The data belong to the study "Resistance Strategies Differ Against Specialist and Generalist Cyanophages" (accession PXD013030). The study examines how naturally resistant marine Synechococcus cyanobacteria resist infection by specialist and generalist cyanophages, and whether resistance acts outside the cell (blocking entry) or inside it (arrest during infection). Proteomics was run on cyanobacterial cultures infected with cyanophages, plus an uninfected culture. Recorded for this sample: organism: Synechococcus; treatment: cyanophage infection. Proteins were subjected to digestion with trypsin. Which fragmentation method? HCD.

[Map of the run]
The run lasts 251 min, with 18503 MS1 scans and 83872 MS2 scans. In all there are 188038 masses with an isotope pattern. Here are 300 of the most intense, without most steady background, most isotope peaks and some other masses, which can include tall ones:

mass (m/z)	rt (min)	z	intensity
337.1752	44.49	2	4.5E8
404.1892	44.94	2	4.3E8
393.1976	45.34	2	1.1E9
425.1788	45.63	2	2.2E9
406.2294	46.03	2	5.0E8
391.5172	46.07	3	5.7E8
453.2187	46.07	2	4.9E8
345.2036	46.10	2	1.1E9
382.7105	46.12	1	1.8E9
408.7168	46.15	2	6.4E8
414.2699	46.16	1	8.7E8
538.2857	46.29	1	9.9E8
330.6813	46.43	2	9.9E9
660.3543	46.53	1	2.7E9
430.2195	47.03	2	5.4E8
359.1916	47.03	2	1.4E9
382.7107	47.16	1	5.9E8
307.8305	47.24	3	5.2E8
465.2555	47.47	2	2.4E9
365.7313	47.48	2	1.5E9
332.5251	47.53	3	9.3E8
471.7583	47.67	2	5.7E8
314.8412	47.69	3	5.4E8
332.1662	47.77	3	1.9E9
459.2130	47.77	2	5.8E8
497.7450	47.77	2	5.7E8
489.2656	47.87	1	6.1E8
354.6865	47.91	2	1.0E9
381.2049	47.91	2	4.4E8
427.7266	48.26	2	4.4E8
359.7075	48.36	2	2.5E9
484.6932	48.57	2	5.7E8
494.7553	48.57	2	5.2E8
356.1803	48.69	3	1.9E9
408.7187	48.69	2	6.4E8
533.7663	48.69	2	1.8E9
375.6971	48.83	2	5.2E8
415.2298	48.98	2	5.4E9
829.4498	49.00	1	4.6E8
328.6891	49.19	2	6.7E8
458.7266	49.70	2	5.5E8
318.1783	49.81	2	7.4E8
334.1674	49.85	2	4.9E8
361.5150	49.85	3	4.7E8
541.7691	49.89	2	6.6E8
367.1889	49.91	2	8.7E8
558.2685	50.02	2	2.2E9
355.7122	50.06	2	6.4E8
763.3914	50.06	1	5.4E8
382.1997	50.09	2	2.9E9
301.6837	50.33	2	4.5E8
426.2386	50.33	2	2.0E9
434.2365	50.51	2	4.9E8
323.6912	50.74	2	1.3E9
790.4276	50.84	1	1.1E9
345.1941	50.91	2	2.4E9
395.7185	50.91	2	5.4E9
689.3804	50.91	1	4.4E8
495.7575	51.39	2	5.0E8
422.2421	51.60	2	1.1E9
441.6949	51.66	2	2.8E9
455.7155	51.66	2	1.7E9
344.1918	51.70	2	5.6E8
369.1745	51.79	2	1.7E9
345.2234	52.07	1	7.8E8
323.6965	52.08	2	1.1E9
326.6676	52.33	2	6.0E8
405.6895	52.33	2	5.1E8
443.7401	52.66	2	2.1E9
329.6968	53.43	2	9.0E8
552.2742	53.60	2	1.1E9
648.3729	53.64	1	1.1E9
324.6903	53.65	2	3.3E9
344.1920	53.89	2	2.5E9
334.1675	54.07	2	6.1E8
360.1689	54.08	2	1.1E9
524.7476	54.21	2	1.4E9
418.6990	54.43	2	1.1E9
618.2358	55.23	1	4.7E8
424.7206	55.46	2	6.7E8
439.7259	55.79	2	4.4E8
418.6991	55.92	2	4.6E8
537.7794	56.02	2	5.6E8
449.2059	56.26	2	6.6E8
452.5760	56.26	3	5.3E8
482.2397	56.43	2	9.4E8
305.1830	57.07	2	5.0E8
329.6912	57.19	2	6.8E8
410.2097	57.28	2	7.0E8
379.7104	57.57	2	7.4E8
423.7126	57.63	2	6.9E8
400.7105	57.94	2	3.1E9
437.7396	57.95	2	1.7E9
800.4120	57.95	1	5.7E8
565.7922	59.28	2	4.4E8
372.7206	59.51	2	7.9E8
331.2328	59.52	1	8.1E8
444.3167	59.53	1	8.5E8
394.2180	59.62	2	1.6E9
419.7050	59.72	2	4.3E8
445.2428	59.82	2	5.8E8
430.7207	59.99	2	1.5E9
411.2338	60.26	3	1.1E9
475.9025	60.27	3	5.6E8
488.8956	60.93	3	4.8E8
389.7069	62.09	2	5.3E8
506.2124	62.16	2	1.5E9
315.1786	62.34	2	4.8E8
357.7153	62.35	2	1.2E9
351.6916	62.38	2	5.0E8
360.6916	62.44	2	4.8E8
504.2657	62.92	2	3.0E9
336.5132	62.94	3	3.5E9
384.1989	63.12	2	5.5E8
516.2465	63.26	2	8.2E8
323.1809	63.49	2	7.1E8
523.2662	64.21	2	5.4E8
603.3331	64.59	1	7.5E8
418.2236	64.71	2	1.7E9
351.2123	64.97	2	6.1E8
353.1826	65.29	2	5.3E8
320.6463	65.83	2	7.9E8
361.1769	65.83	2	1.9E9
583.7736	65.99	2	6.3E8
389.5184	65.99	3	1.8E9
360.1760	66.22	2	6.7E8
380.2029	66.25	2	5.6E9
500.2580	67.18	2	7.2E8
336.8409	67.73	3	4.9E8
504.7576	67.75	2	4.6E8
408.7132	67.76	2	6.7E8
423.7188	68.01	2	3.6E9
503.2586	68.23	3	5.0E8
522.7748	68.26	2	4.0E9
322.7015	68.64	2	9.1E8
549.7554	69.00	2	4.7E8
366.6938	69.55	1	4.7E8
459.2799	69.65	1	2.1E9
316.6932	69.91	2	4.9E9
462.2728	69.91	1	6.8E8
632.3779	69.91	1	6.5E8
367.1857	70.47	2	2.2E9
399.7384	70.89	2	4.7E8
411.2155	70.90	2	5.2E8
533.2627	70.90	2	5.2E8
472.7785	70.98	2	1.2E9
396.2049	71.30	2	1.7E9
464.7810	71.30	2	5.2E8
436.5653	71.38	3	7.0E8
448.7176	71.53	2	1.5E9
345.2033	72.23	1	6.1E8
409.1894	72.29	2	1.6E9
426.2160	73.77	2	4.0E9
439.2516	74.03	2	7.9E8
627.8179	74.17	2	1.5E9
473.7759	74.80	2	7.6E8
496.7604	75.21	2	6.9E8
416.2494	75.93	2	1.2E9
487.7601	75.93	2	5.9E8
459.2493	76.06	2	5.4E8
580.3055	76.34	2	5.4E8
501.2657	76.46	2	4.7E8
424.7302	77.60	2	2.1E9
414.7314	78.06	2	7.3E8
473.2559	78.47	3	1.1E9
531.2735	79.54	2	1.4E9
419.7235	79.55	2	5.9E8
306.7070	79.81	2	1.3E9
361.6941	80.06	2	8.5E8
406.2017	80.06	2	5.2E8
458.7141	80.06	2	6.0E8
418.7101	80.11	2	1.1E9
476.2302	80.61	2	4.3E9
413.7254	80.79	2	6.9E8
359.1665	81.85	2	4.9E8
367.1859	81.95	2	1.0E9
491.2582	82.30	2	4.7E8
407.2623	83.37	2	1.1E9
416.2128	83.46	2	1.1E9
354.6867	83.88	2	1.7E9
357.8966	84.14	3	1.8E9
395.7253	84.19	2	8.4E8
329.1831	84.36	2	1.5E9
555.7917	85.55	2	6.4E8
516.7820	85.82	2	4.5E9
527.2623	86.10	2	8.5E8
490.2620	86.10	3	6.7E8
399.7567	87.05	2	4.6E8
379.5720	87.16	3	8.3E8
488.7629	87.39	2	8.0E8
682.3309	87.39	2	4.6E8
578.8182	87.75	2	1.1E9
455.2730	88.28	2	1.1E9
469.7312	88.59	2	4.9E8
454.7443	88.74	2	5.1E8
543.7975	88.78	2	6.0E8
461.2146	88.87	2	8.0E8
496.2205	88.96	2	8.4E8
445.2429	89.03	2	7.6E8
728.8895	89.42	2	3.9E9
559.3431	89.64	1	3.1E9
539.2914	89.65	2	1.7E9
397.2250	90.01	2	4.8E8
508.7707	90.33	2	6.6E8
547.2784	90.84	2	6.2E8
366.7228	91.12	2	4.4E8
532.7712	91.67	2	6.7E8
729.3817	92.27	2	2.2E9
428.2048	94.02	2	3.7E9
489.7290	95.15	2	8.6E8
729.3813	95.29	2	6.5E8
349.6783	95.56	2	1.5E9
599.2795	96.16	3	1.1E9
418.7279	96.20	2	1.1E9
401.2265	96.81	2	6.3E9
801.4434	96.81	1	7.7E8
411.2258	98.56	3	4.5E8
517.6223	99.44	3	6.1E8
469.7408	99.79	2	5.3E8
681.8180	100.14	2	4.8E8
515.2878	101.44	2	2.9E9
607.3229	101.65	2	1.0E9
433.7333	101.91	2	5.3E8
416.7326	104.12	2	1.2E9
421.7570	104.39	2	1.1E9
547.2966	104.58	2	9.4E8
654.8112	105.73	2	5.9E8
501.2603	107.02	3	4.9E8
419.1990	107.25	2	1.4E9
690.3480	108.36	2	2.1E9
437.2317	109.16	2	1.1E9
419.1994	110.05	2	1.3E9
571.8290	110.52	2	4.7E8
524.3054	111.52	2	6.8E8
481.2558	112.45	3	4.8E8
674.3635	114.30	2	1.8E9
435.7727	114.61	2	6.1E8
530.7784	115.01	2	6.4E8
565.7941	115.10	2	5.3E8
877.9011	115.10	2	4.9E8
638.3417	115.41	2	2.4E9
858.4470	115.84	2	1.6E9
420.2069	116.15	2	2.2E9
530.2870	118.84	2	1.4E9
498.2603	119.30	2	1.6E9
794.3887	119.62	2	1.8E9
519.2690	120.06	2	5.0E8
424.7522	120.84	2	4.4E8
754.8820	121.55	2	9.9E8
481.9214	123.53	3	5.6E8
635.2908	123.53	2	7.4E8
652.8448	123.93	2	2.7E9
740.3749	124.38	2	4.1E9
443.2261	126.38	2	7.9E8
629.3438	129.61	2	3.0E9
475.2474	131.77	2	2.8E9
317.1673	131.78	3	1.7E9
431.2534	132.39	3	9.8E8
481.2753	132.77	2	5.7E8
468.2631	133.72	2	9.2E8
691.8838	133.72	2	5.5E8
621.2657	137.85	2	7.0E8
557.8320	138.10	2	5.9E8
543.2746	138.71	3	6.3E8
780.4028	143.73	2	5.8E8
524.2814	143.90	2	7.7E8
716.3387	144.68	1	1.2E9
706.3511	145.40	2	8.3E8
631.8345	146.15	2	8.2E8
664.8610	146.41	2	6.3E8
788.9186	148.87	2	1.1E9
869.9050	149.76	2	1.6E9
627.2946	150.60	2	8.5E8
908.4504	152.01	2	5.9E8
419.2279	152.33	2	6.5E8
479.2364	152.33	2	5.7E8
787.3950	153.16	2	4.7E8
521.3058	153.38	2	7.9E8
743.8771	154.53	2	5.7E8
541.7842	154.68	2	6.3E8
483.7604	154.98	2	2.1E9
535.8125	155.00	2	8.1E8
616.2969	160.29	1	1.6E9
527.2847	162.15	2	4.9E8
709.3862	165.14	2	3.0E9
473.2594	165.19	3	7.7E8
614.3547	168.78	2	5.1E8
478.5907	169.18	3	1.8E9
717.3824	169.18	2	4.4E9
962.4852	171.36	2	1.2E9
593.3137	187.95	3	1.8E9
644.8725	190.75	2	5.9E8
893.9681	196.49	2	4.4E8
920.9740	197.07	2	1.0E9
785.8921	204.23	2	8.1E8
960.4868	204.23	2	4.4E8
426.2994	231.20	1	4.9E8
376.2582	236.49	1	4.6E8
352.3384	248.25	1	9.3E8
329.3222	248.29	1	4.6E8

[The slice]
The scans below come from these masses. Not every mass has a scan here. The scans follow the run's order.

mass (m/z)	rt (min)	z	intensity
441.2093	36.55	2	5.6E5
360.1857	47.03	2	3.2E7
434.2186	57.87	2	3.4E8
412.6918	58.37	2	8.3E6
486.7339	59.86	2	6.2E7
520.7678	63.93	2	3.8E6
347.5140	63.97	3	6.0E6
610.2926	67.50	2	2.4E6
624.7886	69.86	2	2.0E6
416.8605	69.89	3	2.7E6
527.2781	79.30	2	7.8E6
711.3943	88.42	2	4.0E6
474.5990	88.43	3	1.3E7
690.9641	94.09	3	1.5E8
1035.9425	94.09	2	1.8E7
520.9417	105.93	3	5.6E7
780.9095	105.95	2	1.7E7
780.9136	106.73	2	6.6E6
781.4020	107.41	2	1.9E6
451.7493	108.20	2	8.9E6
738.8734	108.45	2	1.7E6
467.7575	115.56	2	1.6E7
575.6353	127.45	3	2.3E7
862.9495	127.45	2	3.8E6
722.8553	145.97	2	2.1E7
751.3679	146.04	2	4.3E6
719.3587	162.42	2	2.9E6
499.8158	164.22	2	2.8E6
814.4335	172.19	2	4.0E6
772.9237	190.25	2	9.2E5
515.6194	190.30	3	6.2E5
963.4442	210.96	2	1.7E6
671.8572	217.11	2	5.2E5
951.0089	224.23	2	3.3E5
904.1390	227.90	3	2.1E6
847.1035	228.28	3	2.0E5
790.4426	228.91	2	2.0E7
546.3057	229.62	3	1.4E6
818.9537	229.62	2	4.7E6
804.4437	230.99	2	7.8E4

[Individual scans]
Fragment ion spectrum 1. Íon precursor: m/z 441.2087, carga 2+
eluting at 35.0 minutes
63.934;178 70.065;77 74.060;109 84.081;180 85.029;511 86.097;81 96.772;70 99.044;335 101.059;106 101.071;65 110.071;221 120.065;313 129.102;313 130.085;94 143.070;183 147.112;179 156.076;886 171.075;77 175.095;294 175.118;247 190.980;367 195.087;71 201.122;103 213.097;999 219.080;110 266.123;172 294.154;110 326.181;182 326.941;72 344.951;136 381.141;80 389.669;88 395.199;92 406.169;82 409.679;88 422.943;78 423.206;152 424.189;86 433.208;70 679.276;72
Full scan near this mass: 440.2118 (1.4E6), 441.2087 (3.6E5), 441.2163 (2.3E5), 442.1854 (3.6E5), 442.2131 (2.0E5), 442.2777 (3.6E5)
Candidate sequences: not identified

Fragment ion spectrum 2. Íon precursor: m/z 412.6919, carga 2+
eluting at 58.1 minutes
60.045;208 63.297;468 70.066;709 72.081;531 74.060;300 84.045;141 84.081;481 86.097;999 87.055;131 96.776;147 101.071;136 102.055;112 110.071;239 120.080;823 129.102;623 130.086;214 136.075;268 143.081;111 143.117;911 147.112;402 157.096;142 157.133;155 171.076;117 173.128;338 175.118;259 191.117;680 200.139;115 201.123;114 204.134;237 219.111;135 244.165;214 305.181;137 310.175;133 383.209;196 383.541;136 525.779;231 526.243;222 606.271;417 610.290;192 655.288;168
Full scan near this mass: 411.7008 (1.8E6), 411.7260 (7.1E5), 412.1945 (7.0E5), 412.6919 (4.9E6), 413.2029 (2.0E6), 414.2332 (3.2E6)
Candidate sequences: no reliable match

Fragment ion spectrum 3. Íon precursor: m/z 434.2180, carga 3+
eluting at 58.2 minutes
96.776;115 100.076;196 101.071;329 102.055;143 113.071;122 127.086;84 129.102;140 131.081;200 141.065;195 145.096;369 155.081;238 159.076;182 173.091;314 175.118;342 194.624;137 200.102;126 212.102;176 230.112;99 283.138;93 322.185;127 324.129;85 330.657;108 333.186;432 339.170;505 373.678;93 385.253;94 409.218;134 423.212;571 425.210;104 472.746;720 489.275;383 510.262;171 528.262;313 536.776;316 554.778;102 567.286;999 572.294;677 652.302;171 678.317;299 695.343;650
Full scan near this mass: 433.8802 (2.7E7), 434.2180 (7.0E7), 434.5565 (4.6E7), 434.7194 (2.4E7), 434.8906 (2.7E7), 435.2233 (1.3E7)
Candidate sequences:
1. GEHVTGTEGVSAR picked at isotope +1: 65%
Ion assignments: {"y3": 333.186, "y5": 489.275, "y1": 175.118, "a2": 159.076, "b4^2+": 212.102, "imm E": 102.055, "b3": 324.129}

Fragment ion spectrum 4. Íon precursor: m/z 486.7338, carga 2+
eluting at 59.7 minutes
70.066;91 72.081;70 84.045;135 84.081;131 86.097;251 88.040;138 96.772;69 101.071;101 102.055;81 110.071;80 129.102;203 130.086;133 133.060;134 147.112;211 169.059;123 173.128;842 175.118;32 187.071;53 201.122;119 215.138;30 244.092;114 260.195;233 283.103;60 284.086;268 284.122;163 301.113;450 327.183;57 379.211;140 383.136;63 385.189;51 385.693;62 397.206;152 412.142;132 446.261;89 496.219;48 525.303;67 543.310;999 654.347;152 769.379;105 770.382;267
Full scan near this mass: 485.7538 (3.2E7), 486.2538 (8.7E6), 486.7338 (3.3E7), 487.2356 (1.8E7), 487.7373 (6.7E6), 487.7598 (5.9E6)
Candidate sequences:
1. EGDQPGELK: 99%
Ion assignments: {"y5": 543.310, "int(GDQ)": 301.113, "b3-H2O": 284.086, "imm L/I": 86.097, "y2": 260.195, "y1": 147.112, "y1-H2O": 129.102, "int(PGE)": 284.122, "y6-NH3": 654.347, "int(PGEL)": 397.206, "imm D": 88.040, "imm E-H2O": 84.045, "y1-NH3": 130.086, "b4-H2O": 412.142, "imm K-NH3": 84.081, "b2-H2O": 169.059, "int(DQ)": 244.092, "imm Q": 101.071, "imm P": 70.066, "y4": 446.261, "a1": 102.055, "y5-H2O": 525.303, "y6-H2O^2+": 327.183, "b2": 187.071, "y7-NH3^2+": 385.189}

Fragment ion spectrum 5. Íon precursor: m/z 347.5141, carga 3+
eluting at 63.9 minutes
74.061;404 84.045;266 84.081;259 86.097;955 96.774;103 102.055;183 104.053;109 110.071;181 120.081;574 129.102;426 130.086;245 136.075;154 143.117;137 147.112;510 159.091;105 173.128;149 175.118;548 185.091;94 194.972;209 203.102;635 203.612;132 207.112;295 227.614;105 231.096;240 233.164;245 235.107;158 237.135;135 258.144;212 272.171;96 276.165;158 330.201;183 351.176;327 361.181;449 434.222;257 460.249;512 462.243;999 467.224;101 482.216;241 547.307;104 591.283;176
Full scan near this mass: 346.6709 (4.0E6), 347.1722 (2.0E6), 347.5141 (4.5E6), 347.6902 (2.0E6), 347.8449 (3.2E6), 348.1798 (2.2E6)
Candidate sequences:
1. VHNMVVGER: 99%
Ion assignments: {"y1": 175.118, "y4": 460.249, "y3": 361.181, "b3": 351.176, "imm E-H2O": 84.045, "b4": 482.216, "imm E": 102.055, "imm H": 110.071, "b2": 237.135, "imm M": 104.053}

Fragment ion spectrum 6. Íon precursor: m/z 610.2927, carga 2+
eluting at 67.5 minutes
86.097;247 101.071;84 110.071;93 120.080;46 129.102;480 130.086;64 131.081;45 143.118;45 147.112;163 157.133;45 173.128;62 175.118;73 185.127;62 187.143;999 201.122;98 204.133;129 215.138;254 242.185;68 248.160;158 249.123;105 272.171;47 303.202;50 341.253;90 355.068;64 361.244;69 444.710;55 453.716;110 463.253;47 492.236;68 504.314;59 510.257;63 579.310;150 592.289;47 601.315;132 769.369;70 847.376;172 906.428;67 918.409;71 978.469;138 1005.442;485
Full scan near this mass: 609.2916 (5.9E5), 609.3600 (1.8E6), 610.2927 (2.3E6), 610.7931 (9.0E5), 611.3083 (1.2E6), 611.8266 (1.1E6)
Candidate sequences:
1. TISAGNDEEVGK: 99%
Ion assignments: {"a2": 187.143, "y10": 1005.442, "y1-H2O": 129.102, "b2": 215.138, "imm L/I": 86.097, "y8": 847.376, "y1": 147.112, "y2": 204.133, "int(IS)": 201.122, "y9": 918.409, "y1-NH3": 130.086, "int(IS-CO)": 173.128, "y3": 303.202}

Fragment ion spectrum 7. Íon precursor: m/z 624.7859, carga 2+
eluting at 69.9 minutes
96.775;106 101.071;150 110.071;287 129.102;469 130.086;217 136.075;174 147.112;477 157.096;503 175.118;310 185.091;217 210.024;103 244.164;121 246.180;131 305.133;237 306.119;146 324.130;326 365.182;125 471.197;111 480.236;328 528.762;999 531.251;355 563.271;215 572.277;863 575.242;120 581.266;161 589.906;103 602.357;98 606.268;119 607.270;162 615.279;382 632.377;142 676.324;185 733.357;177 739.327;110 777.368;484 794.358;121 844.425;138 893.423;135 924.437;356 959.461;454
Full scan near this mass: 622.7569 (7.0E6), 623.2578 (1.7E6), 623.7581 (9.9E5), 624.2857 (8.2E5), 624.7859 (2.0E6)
Candidate sequences:
1. ADHFTAEEATR picked at isotope +1: 99%
Ion assignments: {"y7": 777.368, "parent-H2O^2+": 615.279, "y8": 924.437, "y9^2+": 531.251, "b3": 324.130, "y1": 175.118, "imm H": 110.071, "y6": 676.324, "b3-H2O": 306.119, "b4": 471.197}

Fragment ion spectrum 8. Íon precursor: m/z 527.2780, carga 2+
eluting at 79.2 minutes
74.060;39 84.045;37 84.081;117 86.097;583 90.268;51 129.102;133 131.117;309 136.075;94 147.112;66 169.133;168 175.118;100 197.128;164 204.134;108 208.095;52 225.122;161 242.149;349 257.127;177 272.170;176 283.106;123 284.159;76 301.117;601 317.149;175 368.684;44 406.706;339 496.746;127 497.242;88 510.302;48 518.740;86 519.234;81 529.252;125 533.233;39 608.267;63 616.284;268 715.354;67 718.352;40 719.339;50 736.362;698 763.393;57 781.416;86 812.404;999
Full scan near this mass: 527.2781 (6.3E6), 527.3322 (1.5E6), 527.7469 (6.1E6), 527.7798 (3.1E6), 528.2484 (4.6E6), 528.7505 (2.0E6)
Candidate sequences:
1. LQPVSPC[+57.0215]PR: 99%
Ion assignments: {"y7": 812.404, "imm L/I": 86.097, "b2": 242.149, "y7^2+": 406.706, "y5": 616.284, "y2": 272.170, "int(PV-CO)": 169.133, "int(PV)": 197.128, "b2-NH3": 225.122, "y4": 529.252, "y1": 175.118, "int(PVS)": 284.159, "y6": 715.354, "imm Q-NH3": 84.045}

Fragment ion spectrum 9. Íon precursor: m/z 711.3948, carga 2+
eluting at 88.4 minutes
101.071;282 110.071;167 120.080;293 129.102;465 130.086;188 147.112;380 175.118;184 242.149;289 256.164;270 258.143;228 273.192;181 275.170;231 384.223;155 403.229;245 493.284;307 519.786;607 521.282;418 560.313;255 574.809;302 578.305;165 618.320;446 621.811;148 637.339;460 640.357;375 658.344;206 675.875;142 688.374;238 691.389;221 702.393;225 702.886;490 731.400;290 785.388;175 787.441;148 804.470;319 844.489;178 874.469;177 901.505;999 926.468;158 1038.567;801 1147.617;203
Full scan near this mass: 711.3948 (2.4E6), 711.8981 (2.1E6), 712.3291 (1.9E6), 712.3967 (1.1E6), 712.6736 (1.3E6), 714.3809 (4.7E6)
Candidate sequences:
1. AALQHGLLSQGAQK: 99%
Ion assignments: {"y9": 901.505, "y10": 1038.567, "y10^2+": 519.786, "parent-NH3^2+": 702.886, "y1-H2O": 129.102, "y6": 618.320, "b5": 521.282, "y1": 147.112, "y12^2+": 640.357, "b8": 804.470, "a5": 493.284, "y11-H2O^2+": 574.809, "y7": 731.400, "int(LQ)": 242.149, "imm Q": 101.071, "b3": 256.164, "y4": 403.229, "y2": 275.170, "y2-NH3": 258.143, "parent-H2O^2+": 702.393, "b7": 691.389, "b12": 1147.617, "y1-NH3": 130.086, "y8": 844.489, "b9-NH3": 874.469, "imm H": 110.071, "b6": 578.305, "b4": 384.223, "b8-NH3": 787.441, "y13^2+": 675.875}

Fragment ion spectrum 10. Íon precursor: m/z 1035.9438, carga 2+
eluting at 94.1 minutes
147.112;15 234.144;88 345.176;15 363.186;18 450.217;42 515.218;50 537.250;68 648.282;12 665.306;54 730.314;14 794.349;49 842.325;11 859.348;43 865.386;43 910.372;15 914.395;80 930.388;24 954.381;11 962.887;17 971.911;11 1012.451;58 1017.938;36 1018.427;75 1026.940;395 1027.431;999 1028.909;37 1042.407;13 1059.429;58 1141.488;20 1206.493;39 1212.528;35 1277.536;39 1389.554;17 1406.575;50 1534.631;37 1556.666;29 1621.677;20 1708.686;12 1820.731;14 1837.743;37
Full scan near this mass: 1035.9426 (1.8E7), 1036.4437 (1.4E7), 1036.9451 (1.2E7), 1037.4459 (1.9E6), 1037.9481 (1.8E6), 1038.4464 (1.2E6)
Candidate sequences:
1. QDRDSGAEAEFAEQSSESK: 99%
Ion assignments: {"parent-NH3^2+": 1027.431, "parent-H2O^2+": 1026.940, "y2": 234.144, "y17^2+": 914.395, "y5": 537.250, "y9": 1012.451, "b10": 1059.429, "y6": 665.306, "b13": 1406.575, "b4": 515.218, "y7": 794.349, "b8": 859.348, "y8": 865.386, "y4": 450.217, "b11": 1206.493, "b12": 1277.536, "b17": 1837.743, "b14": 1534.631, "y11": 1212.528, "y15": 1556.666, "b9": 930.388, "b15": 1621.677, "y10": 1141.488, "y3": 363.186, "b13-NH3": 1389.554, "b18^2+": 962.887, "y1": 147.112, "b17-H2O^2+": 910.372, "y3-H2O": 345.176, "b7": 730.314, "b10-NH3": 1042.407, "y6-NH3": 648.282, "b16": 1708.686, "b18-NH3^2+": 954.381, "y18^2+": 971.911, "b8-NH3": 842.325}

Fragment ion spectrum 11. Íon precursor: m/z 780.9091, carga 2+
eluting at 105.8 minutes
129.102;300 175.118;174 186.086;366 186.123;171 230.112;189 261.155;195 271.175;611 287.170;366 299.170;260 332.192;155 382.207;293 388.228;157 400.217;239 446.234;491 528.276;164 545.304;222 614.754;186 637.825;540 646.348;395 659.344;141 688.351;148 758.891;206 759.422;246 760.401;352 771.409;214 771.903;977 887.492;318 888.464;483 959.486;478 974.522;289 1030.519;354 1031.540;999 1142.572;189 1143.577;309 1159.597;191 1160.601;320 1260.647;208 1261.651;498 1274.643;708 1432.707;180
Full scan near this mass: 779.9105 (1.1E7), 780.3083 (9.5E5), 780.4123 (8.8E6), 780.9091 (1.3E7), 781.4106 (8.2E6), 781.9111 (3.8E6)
Candidate sequences:
1. KGTPFAAQTAAEAAAR: 99%
Ion assignments: {"parent-H2O^2+": 771.903, "y13": 1274.643, "y13^2+": 637.825, "y10": 959.486, "b3": 287.170, "y11": 1030.519, "int(QT)": 230.112, "y15": 1432.707, "y1": 175.118, "b2": 186.123, "y4": 388.228, "y14^2+": 688.351, "y7": 659.344}

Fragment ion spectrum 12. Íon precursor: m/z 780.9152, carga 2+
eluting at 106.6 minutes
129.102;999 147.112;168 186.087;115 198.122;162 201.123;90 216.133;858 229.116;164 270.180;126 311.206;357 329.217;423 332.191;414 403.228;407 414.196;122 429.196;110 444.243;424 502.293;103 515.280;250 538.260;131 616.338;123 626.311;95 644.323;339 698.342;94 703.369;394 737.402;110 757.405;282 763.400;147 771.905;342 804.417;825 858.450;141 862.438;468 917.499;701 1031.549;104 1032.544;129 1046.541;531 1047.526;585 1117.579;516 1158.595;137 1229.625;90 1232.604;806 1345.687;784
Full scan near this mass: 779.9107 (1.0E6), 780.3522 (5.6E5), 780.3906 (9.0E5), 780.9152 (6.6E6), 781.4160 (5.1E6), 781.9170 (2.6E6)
Candidate sequences:
1. SKLDAELTSNVAGQK: 99%
Ion assignments: {"y1-H2O": 129.102, "b2": 216.133, "y8": 804.417, "y12": 1232.604, "y13": 1345.687, "y9": 917.499, "y10": 1046.541, "y11": 1117.579, "b4": 444.243, "b3": 329.217, "y3": 332.191, "y4": 403.228, "y7": 703.369, "b3-H2O": 311.206, "parent-H2O^2+": 771.905, "b6": 644.323, "b7": 757.405, "b5": 515.280, "y1": 147.112, "int(LD)": 229.116, "b2-H2O": 198.122, "b8": 858.450, "b11": 1158.595, "y6": 616.338, "int(GQ)": 186.087, "y14^2+": 737.402, "int(LDAE)": 429.196, "y5": 502.293, "b6-H2O": 626.311, "int(LD-CO)": 201.123, "b12": 1229.625}

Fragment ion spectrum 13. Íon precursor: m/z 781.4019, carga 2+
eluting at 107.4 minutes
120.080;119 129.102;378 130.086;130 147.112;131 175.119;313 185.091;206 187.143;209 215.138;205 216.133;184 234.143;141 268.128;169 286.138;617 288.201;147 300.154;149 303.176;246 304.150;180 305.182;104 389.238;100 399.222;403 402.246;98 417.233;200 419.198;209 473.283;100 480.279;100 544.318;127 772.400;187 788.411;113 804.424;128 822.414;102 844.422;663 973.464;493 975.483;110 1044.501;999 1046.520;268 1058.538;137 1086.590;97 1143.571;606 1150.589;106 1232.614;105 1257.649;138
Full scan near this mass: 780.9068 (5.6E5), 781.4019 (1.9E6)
Candidate sequences:
1. LGYSHWAELSLASK: 20%
2. SKLDAELTSNVAGQK picked at isotope +1: 5%
Ion assignments under the best match: {"y1-H2O": 129.102, "parent-H2O^2+": 772.400, "y2-H2O": 216.133, "y2": 234.143, "b11": 1257.649, "y1": 147.112, "y1-NH3": 130.086, "y3": 305.182}

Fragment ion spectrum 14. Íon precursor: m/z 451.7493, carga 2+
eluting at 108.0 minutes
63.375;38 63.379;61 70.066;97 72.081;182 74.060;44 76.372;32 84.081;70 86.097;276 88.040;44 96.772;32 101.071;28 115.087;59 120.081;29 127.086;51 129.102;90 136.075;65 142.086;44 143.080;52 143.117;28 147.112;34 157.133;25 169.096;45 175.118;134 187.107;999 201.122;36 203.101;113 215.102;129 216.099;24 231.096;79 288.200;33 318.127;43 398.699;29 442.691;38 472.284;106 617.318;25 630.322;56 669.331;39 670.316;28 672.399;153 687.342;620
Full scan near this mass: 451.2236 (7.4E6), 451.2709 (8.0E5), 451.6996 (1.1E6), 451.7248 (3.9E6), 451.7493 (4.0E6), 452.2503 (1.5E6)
Candidate sequences:
1. TESLPSIR: 99%
Ion assignments: {"imm L/I": 86.097, "y6": 672.399, "y1": 175.118, "a2": 203.101, "y4": 472.284, "imm P": 70.066, "b2": 231.096, "a1": 74.060, "b3": 318.127, "y2": 288.200}

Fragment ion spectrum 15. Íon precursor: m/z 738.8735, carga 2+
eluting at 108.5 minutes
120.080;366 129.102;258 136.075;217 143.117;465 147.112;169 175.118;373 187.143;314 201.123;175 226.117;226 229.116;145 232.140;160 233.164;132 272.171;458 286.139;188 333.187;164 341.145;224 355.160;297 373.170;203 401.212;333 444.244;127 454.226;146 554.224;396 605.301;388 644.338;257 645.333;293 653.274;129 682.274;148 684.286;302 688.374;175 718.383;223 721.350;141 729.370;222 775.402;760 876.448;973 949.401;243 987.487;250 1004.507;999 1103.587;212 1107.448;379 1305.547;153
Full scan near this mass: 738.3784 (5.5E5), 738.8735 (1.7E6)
Candidate sequences:
1. LDGSVQTGLSNATGR picked at isotope +1: 99%
Ion assignments: {"y10": 1004.507, "y9": 876.448, "y8": 775.402, "y6": 605.301, "y1": 175.118, "b4-H2O": 355.160, "y10-NH3": 987.487, "y7": 718.383, "parent-H2O^2+": 729.370, "b4": 373.170, "b3": 286.139, "a2": 201.123, "y3": 333.187, "y2": 232.140, "b5-H2O": 454.226, "b2": 229.116}

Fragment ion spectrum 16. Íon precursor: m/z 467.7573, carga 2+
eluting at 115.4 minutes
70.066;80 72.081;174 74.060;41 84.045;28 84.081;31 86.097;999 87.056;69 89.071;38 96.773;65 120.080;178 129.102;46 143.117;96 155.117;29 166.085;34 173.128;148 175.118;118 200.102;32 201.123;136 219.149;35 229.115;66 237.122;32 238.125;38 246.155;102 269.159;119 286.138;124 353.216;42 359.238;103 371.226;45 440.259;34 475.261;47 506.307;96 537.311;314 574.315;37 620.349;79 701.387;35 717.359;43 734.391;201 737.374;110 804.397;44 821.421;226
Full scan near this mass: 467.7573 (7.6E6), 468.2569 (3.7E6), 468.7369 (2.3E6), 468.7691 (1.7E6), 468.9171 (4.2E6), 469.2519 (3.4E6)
Candidate sequences:
1. LSNNFLAR: 99%
Ion assignments: {"imm L/I": 86.097, "y7": 821.421, "y6": 734.391, "imm F": 120.080, "a2": 173.128, "b2": 201.123, "y1": 175.118, "y3": 359.238, "y2": 246.155, "y4": 506.307, "y5": 620.349, "imm N": 87.056, "y7-NH3": 804.397, "y6-NH3": 717.359}

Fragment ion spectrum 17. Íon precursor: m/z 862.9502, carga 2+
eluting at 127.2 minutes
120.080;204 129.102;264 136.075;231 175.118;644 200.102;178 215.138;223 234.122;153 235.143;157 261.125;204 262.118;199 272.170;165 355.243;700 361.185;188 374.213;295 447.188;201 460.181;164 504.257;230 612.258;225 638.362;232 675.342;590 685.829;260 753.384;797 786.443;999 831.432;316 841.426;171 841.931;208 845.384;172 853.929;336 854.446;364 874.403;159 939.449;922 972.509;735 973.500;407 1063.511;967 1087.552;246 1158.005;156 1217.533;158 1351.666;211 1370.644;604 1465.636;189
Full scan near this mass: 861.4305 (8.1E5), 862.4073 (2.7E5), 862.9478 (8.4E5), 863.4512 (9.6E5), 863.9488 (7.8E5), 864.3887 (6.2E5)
Candidate sequences:
1. VVRPGEDADAVLEQAR: 90%
Ion assignments: {"y7": 786.443, "b9": 939.449, "b7": 753.384, "y9": 972.509, "b3": 355.243, "y1": 175.118, "y13": 1370.644, "y3": 374.213, "y13^2+": 685.829, "b6": 638.362, "b13": 1351.666, "int(QA)": 200.102}

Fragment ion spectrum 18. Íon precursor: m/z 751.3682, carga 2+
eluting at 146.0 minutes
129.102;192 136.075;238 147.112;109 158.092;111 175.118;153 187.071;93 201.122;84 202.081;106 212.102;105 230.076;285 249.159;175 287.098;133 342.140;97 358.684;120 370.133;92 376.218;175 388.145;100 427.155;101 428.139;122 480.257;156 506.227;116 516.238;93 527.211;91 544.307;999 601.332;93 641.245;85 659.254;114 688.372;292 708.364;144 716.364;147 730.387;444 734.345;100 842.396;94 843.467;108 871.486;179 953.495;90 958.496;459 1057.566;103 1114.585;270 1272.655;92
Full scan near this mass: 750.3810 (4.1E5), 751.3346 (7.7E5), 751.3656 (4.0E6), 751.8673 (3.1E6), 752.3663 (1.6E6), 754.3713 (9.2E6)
Candidate sequences:
1. [+57.0215]-GDGTGVDIWPATQK: 50%
2. GD[+57.0215]GTGVDIWPATQK: 20%
Ion assignments under the best match: {"y5": 544.307, "y8": 958.496, "y6": 730.387, "b2": 230.076, "y10": 1114.585, "y1-H2O": 129.102, "y3": 376.218, "b3": 287.098, "y1": 147.112, "y7": 843.467, "a2": 202.081, "y9": 1057.566, "b5-H2O": 427.155, "b4": 388.145, "b4-H2O": 370.133, "y12": 1272.655, "b7-H2O": 641.245}

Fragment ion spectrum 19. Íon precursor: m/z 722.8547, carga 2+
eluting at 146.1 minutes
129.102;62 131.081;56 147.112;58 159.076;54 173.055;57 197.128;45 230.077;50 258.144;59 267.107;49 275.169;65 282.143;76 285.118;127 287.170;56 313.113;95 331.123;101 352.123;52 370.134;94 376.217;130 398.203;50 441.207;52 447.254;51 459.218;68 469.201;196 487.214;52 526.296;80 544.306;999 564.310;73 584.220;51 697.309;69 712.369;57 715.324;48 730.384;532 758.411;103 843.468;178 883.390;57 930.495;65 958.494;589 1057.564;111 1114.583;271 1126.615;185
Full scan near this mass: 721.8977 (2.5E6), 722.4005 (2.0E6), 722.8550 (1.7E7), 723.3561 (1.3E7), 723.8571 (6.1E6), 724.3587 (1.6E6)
Candidate sequences:
1. GDGTGVDIWPATQK: 99%
Ion assignments: {"y5": 544.306, "y8": 958.494, "y6": 730.384, "y10": 1114.583, "b6-H2O": 469.201, "y7": 843.468, "y3": 376.217, "y9": 1057.564, "b4": 331.123, "b4-H2O": 313.113, "b5-H2O": 370.134, "y5-H2O": 526.296, "b8-H2O": 697.309, "a6": 459.218, "y2": 275.169, "y1-H2O": 129.102, "y2-NH3": 258.144, "y1": 147.112, "b9-H2O": 883.390, "y6-H2O": 712.369, "b2": 173.055, "int(GT-CO)": 131.081, "int(GT)": 159.076, "b6": 487.214, "y4": 447.254, "b3": 230.077, "int(PATQ)": 398.203, "b8": 715.324}

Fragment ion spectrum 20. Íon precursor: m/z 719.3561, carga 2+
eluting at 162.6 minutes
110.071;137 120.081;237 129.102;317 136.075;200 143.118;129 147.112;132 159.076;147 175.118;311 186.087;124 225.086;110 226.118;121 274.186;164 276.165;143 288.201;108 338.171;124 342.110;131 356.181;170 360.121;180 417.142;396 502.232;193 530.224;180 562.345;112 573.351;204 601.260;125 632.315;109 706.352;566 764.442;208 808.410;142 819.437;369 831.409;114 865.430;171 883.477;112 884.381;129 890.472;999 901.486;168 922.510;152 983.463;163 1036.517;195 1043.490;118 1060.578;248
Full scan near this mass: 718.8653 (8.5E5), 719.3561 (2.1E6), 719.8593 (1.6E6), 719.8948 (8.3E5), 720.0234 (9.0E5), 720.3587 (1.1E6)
Candidate sequences:
1. ETM[+15.9949]GIALGMIETR: 99%
Ion assignments: {"y8": 890.472, "y6": 706.352, "b4-H2O": 417.142, "y7": 819.437, "y1": 175.118, "y10": 1060.578, "b3-H2O": 360.121, "b5-H2O": 530.224, "y2": 276.165, "b6-H2O": 601.260}

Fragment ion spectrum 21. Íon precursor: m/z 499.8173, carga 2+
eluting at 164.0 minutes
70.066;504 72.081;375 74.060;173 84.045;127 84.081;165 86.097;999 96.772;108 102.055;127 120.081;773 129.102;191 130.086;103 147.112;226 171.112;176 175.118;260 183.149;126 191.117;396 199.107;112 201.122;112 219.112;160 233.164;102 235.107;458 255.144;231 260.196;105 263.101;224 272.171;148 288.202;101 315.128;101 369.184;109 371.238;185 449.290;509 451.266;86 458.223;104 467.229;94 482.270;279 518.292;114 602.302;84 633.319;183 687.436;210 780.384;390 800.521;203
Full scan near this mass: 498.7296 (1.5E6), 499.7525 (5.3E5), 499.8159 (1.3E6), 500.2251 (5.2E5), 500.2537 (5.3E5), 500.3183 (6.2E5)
Candidate sequences:
1. TPLNISILK: 99%
Ion assignments: {"imm L/I": 86.097, "y8^2+": 449.290, "imm P": 70.066, "y1": 147.112, "y6": 687.436, "y7": 800.521, "y1-H2O": 129.102, "a2": 171.112, "a1": 74.060, "imm K-NH3": 84.081, "b2": 199.107, "y2": 260.196, "y1-NH3": 130.086}

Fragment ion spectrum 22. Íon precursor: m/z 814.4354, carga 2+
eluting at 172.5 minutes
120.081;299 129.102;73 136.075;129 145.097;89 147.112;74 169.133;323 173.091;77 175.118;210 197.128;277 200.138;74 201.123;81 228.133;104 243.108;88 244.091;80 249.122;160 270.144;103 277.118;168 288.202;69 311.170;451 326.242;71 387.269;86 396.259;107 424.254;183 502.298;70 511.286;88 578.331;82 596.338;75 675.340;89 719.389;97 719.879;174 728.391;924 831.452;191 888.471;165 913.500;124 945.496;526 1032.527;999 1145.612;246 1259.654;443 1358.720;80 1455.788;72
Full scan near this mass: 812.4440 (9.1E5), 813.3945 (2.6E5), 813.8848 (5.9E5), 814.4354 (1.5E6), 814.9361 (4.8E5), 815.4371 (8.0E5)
Candidate sequences:
1. TAPVNLSGGSLEDVIR: 99%
Ion assignments: {"y10": 1032.527, "y14^2+": 728.391, "y9": 945.496, "int(PVN)": 311.170, "y12": 1259.654, "int(PV-CO)": 169.133, "int(PV)": 197.128, "y11": 1145.612, "y1": 175.118, "y7": 831.452, "int(PVNL)": 424.254, "y14-NH3^2+": 719.879, "y8": 888.471, "int(NL)": 228.133, "b3": 270.144, "y14-H2O^2+": 719.389, "a2": 145.097, "int(PVNLS)": 511.286, "y3": 387.269, "b6-H2O": 578.331, "int(LS)": 201.123, "y13": 1358.720, "b2": 173.091, "b6": 596.338, "int(NL-CO)": 200.138, "y14": 1455.788, "y4": 502.298, "y2": 288.202}

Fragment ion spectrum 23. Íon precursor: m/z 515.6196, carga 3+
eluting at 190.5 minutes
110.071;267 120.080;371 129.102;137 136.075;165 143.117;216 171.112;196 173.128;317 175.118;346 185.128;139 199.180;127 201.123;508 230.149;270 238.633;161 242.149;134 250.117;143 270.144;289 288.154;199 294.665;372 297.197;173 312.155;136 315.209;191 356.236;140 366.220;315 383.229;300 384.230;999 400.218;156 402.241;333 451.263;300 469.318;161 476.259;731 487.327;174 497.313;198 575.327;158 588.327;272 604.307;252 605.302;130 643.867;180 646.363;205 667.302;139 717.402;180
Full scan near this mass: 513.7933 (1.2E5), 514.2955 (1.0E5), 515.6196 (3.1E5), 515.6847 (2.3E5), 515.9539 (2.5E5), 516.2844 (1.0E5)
Candidate sequences:
1. VSAAAVLASEAVPGFR: 90%
Ion assignments: {"y4": 476.259, "imm F": 120.080, "y1": 175.118, "a3": 230.149, "y6": 646.363, "y4^2+": 238.633, "y5": 575.327, "b5": 400.218, "int(AAV)": 242.149}

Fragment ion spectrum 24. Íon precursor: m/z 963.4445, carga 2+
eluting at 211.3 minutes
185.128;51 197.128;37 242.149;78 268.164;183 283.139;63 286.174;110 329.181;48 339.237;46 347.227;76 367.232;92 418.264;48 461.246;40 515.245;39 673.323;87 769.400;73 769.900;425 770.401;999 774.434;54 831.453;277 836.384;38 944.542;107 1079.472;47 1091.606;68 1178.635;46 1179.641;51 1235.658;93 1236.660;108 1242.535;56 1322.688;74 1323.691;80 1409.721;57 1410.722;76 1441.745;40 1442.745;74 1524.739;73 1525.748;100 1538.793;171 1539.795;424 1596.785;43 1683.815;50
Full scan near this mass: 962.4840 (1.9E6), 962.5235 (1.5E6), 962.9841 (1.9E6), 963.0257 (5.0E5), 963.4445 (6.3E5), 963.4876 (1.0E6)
Candidate sequences:
1. LSMAGFEEEEIEDLSAR: 60%
Ion assignments: {"y6-NH3": 673.323}
Likely also present: AAVSADSSGSFIGGGELASLK (2+, m/z 962.49): b3 242.149, b4 329.181, y3 347.227, y4 418.264, b6 515.245, y8 774.434, y9 831.453, y10 944.542, y11 1091.606, y12 1178.635, y13 1235.658, y14 1322.688, y15 1409.721

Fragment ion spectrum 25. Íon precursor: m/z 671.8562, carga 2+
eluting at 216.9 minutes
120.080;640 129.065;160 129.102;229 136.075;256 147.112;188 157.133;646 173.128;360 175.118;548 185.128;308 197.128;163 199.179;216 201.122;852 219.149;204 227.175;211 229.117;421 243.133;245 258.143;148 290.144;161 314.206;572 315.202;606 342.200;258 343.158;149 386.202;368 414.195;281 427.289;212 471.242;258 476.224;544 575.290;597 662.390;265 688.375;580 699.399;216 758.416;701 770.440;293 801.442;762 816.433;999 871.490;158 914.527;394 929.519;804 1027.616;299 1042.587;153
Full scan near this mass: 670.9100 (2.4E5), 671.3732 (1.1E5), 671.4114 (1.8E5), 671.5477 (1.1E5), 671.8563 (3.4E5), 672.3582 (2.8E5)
Candidate sequences:
1. AGN[+0.9840]GLLQIVWDR: 98%
Ion assignments: {"y6": 816.433, "y7": 929.519, "y4": 575.290, "y5": 688.375, "y1": 175.118, "y3": 476.224, "a5": 386.202, "b5": 414.195, "y2": 290.144, "b2": 129.065, "int(GN[+0.9840]GL)": 343.158}

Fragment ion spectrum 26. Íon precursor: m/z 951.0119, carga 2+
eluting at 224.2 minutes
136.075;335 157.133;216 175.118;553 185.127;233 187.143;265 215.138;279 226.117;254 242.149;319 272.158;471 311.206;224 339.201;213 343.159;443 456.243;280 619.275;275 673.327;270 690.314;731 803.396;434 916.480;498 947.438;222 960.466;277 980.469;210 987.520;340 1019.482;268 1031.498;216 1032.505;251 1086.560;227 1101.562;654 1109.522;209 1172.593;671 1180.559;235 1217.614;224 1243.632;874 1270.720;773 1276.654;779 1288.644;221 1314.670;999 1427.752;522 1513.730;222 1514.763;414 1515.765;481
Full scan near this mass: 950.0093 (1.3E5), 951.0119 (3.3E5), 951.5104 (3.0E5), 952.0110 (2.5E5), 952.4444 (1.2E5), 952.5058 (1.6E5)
Candidate sequences:
1. STATILAAANALIANNSER: 90%
Ion assignments: {"y13": 1314.670, "y12": 1243.632, "y6": 690.314, "y11": 1172.593, "y10": 1101.562, "y1": 175.118, "y14": 1427.752, "y8": 916.480, "b4-H2O": 343.159, "y7": 803.396, "y9": 987.520, "b5-H2O": 456.243, "int(TI)": 215.138, "y5": 619.275, "int(TI-CO)": 187.143, "int(LA)": 185.127, "int(LA-CO)": 157.133}

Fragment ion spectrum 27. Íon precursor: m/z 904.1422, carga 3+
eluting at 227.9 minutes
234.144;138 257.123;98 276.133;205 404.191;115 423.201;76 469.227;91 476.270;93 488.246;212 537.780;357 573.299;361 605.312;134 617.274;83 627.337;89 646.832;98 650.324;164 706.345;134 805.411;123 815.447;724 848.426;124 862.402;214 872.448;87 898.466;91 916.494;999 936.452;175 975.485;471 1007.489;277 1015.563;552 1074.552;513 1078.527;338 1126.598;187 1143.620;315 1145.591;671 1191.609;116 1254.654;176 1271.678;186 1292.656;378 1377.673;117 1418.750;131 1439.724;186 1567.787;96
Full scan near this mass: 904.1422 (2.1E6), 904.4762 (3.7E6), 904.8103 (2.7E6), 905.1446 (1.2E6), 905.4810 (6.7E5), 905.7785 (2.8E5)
Candidate sequences:
1. ALVHDNPDLVAFFQQVTPIEEISK: 99%
Ion assignments: {"y8": 916.494, "y7": 815.447, "b11": 1145.591, "y9": 1015.563, "b10": 1074.552, "b9": 975.485, "b12": 1292.656, "b11^2+": 573.299, "b10^2+": 537.780, "y10": 1143.620, "b8": 862.402, "b9^2+": 488.246, "int(FQ)": 276.133, "y10-NH3": 1126.598, "y11": 1271.678, "b13": 1439.724, "y11-NH3": 1254.654, "b6": 650.324, "y2": 234.144, "y5": 605.312, "y12": 1418.750, "b15^2+": 848.426, "int(FQQ)": 404.191, "int(QQ)": 257.123, "b12^2+": 646.832, "b14": 1567.787, "y4": 476.270, "int(PIEE)": 469.227, "parent-NH3^3+": 898.466, "y11-H2O^2+": 627.337, "int(FFQ)": 423.201}

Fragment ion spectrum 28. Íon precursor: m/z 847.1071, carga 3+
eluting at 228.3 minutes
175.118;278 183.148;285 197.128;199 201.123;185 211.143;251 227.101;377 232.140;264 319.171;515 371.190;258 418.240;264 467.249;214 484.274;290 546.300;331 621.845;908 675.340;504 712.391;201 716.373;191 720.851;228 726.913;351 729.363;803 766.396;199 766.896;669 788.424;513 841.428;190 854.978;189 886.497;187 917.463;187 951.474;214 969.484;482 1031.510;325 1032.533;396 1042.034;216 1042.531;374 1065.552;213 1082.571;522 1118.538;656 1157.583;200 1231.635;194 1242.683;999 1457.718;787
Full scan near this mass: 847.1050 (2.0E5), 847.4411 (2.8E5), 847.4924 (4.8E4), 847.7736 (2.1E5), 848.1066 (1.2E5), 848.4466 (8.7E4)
Candidate sequences:
1. QELLLDEQLPELSNELEQVSGR: 90%
Ion assignments: {"y13^2+": 729.363, "y13": 1457.718, "y10": 1118.538, "b9": 1082.571, "y3": 319.171, "y7": 788.424, "y6": 675.340, "b8": 969.484, "int(PE)": 227.101, "y5": 546.300, "y9": 1031.510, "b4": 484.274, "int(LP-CO)": 183.148, "y1": 175.118, "y4": 418.240, "y2": 232.140, "b3": 371.190, "int(LP)": 211.143, "y13-NH3^2+": 720.851, "b8-H2O": 951.474, "b4-NH3": 467.249, "b9-NH3": 1065.552, "b6": 712.391, "y11": 1231.635, "b7": 841.428, "y8": 917.463, "int(LS)": 201.123}

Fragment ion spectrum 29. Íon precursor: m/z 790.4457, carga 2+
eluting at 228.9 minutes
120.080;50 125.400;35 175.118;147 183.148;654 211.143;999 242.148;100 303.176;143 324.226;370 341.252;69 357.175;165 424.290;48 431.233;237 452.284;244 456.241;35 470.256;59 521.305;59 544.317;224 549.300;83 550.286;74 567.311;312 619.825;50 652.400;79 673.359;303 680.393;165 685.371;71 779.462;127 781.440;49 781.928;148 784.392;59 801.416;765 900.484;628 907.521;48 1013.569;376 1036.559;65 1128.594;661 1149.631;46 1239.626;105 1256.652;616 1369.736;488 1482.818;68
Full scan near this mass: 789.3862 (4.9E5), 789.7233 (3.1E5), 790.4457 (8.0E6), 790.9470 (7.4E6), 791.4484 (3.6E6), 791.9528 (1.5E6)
Candidate sequences:
1. PLLQDLVQELQQR: 99%
Ion assignments: {"b2": 211.143, "y6": 801.416, "y9": 1128.594, "a2": 183.148, "y7": 900.484, "y10": 1256.652, "y11": 1369.736, "y8": 1013.569, "b3": 324.226, "b5": 567.311, "y5": 673.359, "b4": 452.284, "y3": 431.233, "y4": 544.317, "int(LQD)": 357.175, "b6": 680.393, "parent-NH3^2+": 781.928, "y1": 175.118, "y2": 303.176, "b7": 779.462, "y10-NH3": 1239.626, "int(LQ)": 242.148, "b5-H2O": 549.300, "a6": 652.400, "b5-NH3": 550.286, "y11^2+": 685.371, "y12": 1482.818, "b9": 1036.559, "y6-NH3": 784.392, "int(LLQD)": 470.256, "y10-H2O^2+": 619.825, "parent-H2O^2+": 781.440, "b8": 907.521, "a4": 424.290, "int(QDLV)": 456.241}

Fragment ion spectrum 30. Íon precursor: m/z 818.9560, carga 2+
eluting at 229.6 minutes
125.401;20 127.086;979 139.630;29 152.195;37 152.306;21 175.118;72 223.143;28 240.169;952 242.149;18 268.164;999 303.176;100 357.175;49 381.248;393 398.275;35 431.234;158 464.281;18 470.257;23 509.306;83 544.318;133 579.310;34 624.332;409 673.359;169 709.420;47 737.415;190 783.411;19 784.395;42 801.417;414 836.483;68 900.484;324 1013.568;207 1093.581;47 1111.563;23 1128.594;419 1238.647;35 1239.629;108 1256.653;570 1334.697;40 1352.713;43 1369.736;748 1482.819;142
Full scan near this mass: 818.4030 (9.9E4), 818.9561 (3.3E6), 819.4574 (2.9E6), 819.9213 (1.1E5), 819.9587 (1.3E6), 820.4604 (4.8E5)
Compared with scan 29, this peptide measures about 57.02 Da heavier. Shared peaks include that scan's y5, y6, y7, y8, y9, y10, y11 and y12. Moved by the same mass: scan 29's b2 to 268.164, b3 to 381.248, b4 to 509.306, b5 to 624.332, b6 to 737.415.
Candidate sequences:
1. [+57.0215]-PLLQDLVQELQQR: 85%
Ion assignments: {"b2": 268.164, "a1": 127.086, "a2": 240.169, "y11": 1369.736, "y10": 1256.653, "y9": 1128.594, "y6": 801.417, "b5": 624.332, "b3": 381.248, "y7": 900.484, "y8": 1013.568, "b6": 737.415, "y5": 673.359, "y3": 431.234, "y12": 1482.819, "y4": 544.318, "y10-NH3": 1239.629, "y2": 303.176, "b4": 509.306, "y1": 175.118, "b7": 836.483, "int(LQD)": 357.175, "a6": 709.420, "b9": 1093.581, "y11-NH3": 1352.713, "y6-NH3": 784.395, "y10-H2O": 1238.647, "int(LLQD)": 470.257, "y9-NH3": 1111.563, "y6-H2O": 783.411, "int(LQ)": 242.149}

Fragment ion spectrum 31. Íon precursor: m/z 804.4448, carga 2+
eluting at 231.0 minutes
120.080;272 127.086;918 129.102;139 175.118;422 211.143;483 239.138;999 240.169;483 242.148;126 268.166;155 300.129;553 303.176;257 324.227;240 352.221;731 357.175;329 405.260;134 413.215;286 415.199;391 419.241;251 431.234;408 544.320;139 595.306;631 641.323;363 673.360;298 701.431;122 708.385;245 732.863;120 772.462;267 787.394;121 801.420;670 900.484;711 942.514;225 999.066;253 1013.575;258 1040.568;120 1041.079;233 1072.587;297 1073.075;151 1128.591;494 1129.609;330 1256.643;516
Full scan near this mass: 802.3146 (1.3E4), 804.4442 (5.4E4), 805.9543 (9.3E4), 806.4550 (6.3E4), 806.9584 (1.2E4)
Compared with scan 29, the neutral mass is about 28.00 Da heavier. Recurring here: that scan's y3, y4, y5, y6, y7, y8, y9 and y10. Shifted by that mass: that scan's b2 to 239.138, b3 to 352.221, b5 to 595.306, b6 to 708.385.
Candidate sequences:
1. [+27.9949]-PLLQDLVQELQQR: 85%
Ion assignments: {"b2": 239.138, "b3": 352.221, "y7": 900.484, "y6": 801.420, "b5": 595.306, "y10": 1256.643, "y9": 1128.591, "a2": 211.143, "y1": 175.118, "y3": 431.234, "int(LQD)": 357.175, "y5": 673.360, "y8": 1013.575, "y2": 303.176, "b6": 708.385, "a3": 324.227, "y4": 544.320, "int(LQ)": 242.148}

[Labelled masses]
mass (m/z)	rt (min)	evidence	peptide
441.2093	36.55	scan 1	unassigned
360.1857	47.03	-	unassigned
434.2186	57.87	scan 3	GEHVTGTEGVSAR picked at isotope +1 (uncertain)
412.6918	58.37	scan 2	unassigned
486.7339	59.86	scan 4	EGDQPGELK
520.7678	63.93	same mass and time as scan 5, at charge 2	VHNMVVGER
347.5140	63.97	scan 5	VHNMVVGER
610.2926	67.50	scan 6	TISAGNDEEVGK
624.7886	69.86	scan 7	ADHFTAEEATR picked at isotope +1
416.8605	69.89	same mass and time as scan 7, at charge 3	ADHFTAEEATR picked at isotope +1
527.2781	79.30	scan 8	LQPVSPC[+57.0215]PR
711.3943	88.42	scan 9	AALQHGLLSQGAQK
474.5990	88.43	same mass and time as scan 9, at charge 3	AALQHGLLSQGAQK
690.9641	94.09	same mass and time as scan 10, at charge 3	QDRDSGAEAEFAEQSSESK
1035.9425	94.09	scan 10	QDRDSGAEAEFAEQSSESK
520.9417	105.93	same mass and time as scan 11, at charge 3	KGTPFAAQTAAEAAAR
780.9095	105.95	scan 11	KGTPFAAQTAAEAAAR
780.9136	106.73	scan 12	SKLDAELTSNVAGQK
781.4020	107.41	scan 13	LGYSHWAELSLASK (only a guess)
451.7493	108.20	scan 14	TESLPSIR
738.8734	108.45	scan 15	LDGSVQTGLSNATGR picked at isotope +1
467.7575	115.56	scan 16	LSNNFLAR
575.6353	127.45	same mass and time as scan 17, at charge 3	VVRPGEDADAVLEQAR
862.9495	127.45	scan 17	VVRPGEDADAVLEQAR
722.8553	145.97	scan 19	GDGTGVDIWPATQK
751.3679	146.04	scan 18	[+57.0215]-GDGTGVDIWPATQK (uncertain)
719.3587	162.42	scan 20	ETM[+15.9949]GIALGMIETR
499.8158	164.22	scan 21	TPLNISILK
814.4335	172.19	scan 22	TAPVNLSGGSLEDVIR
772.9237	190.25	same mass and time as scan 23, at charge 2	VSAAAVLASEAVPGFR
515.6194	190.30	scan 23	VSAAAVLASEAVPGFR
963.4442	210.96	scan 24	LSMAGFEEEEIEDLSAR (uncertain)
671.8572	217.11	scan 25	AGN[+0.9840]GLLQIVWDR
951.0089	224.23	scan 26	STATILAAANALIANNSER
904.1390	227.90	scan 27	ALVHDNPDLVAFFQQVTPIEEISK
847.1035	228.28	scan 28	QELLLDEQLPELSNELEQVSGR
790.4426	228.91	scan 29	PLLQDLVQELQQR
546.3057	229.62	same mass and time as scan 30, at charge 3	[+57.0215]-PLLQDLVQELQQR
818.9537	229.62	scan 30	[+57.0215]-PLLQDLVQELQQR
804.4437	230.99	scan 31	[+27.9949]-PLLQDLVQELQQR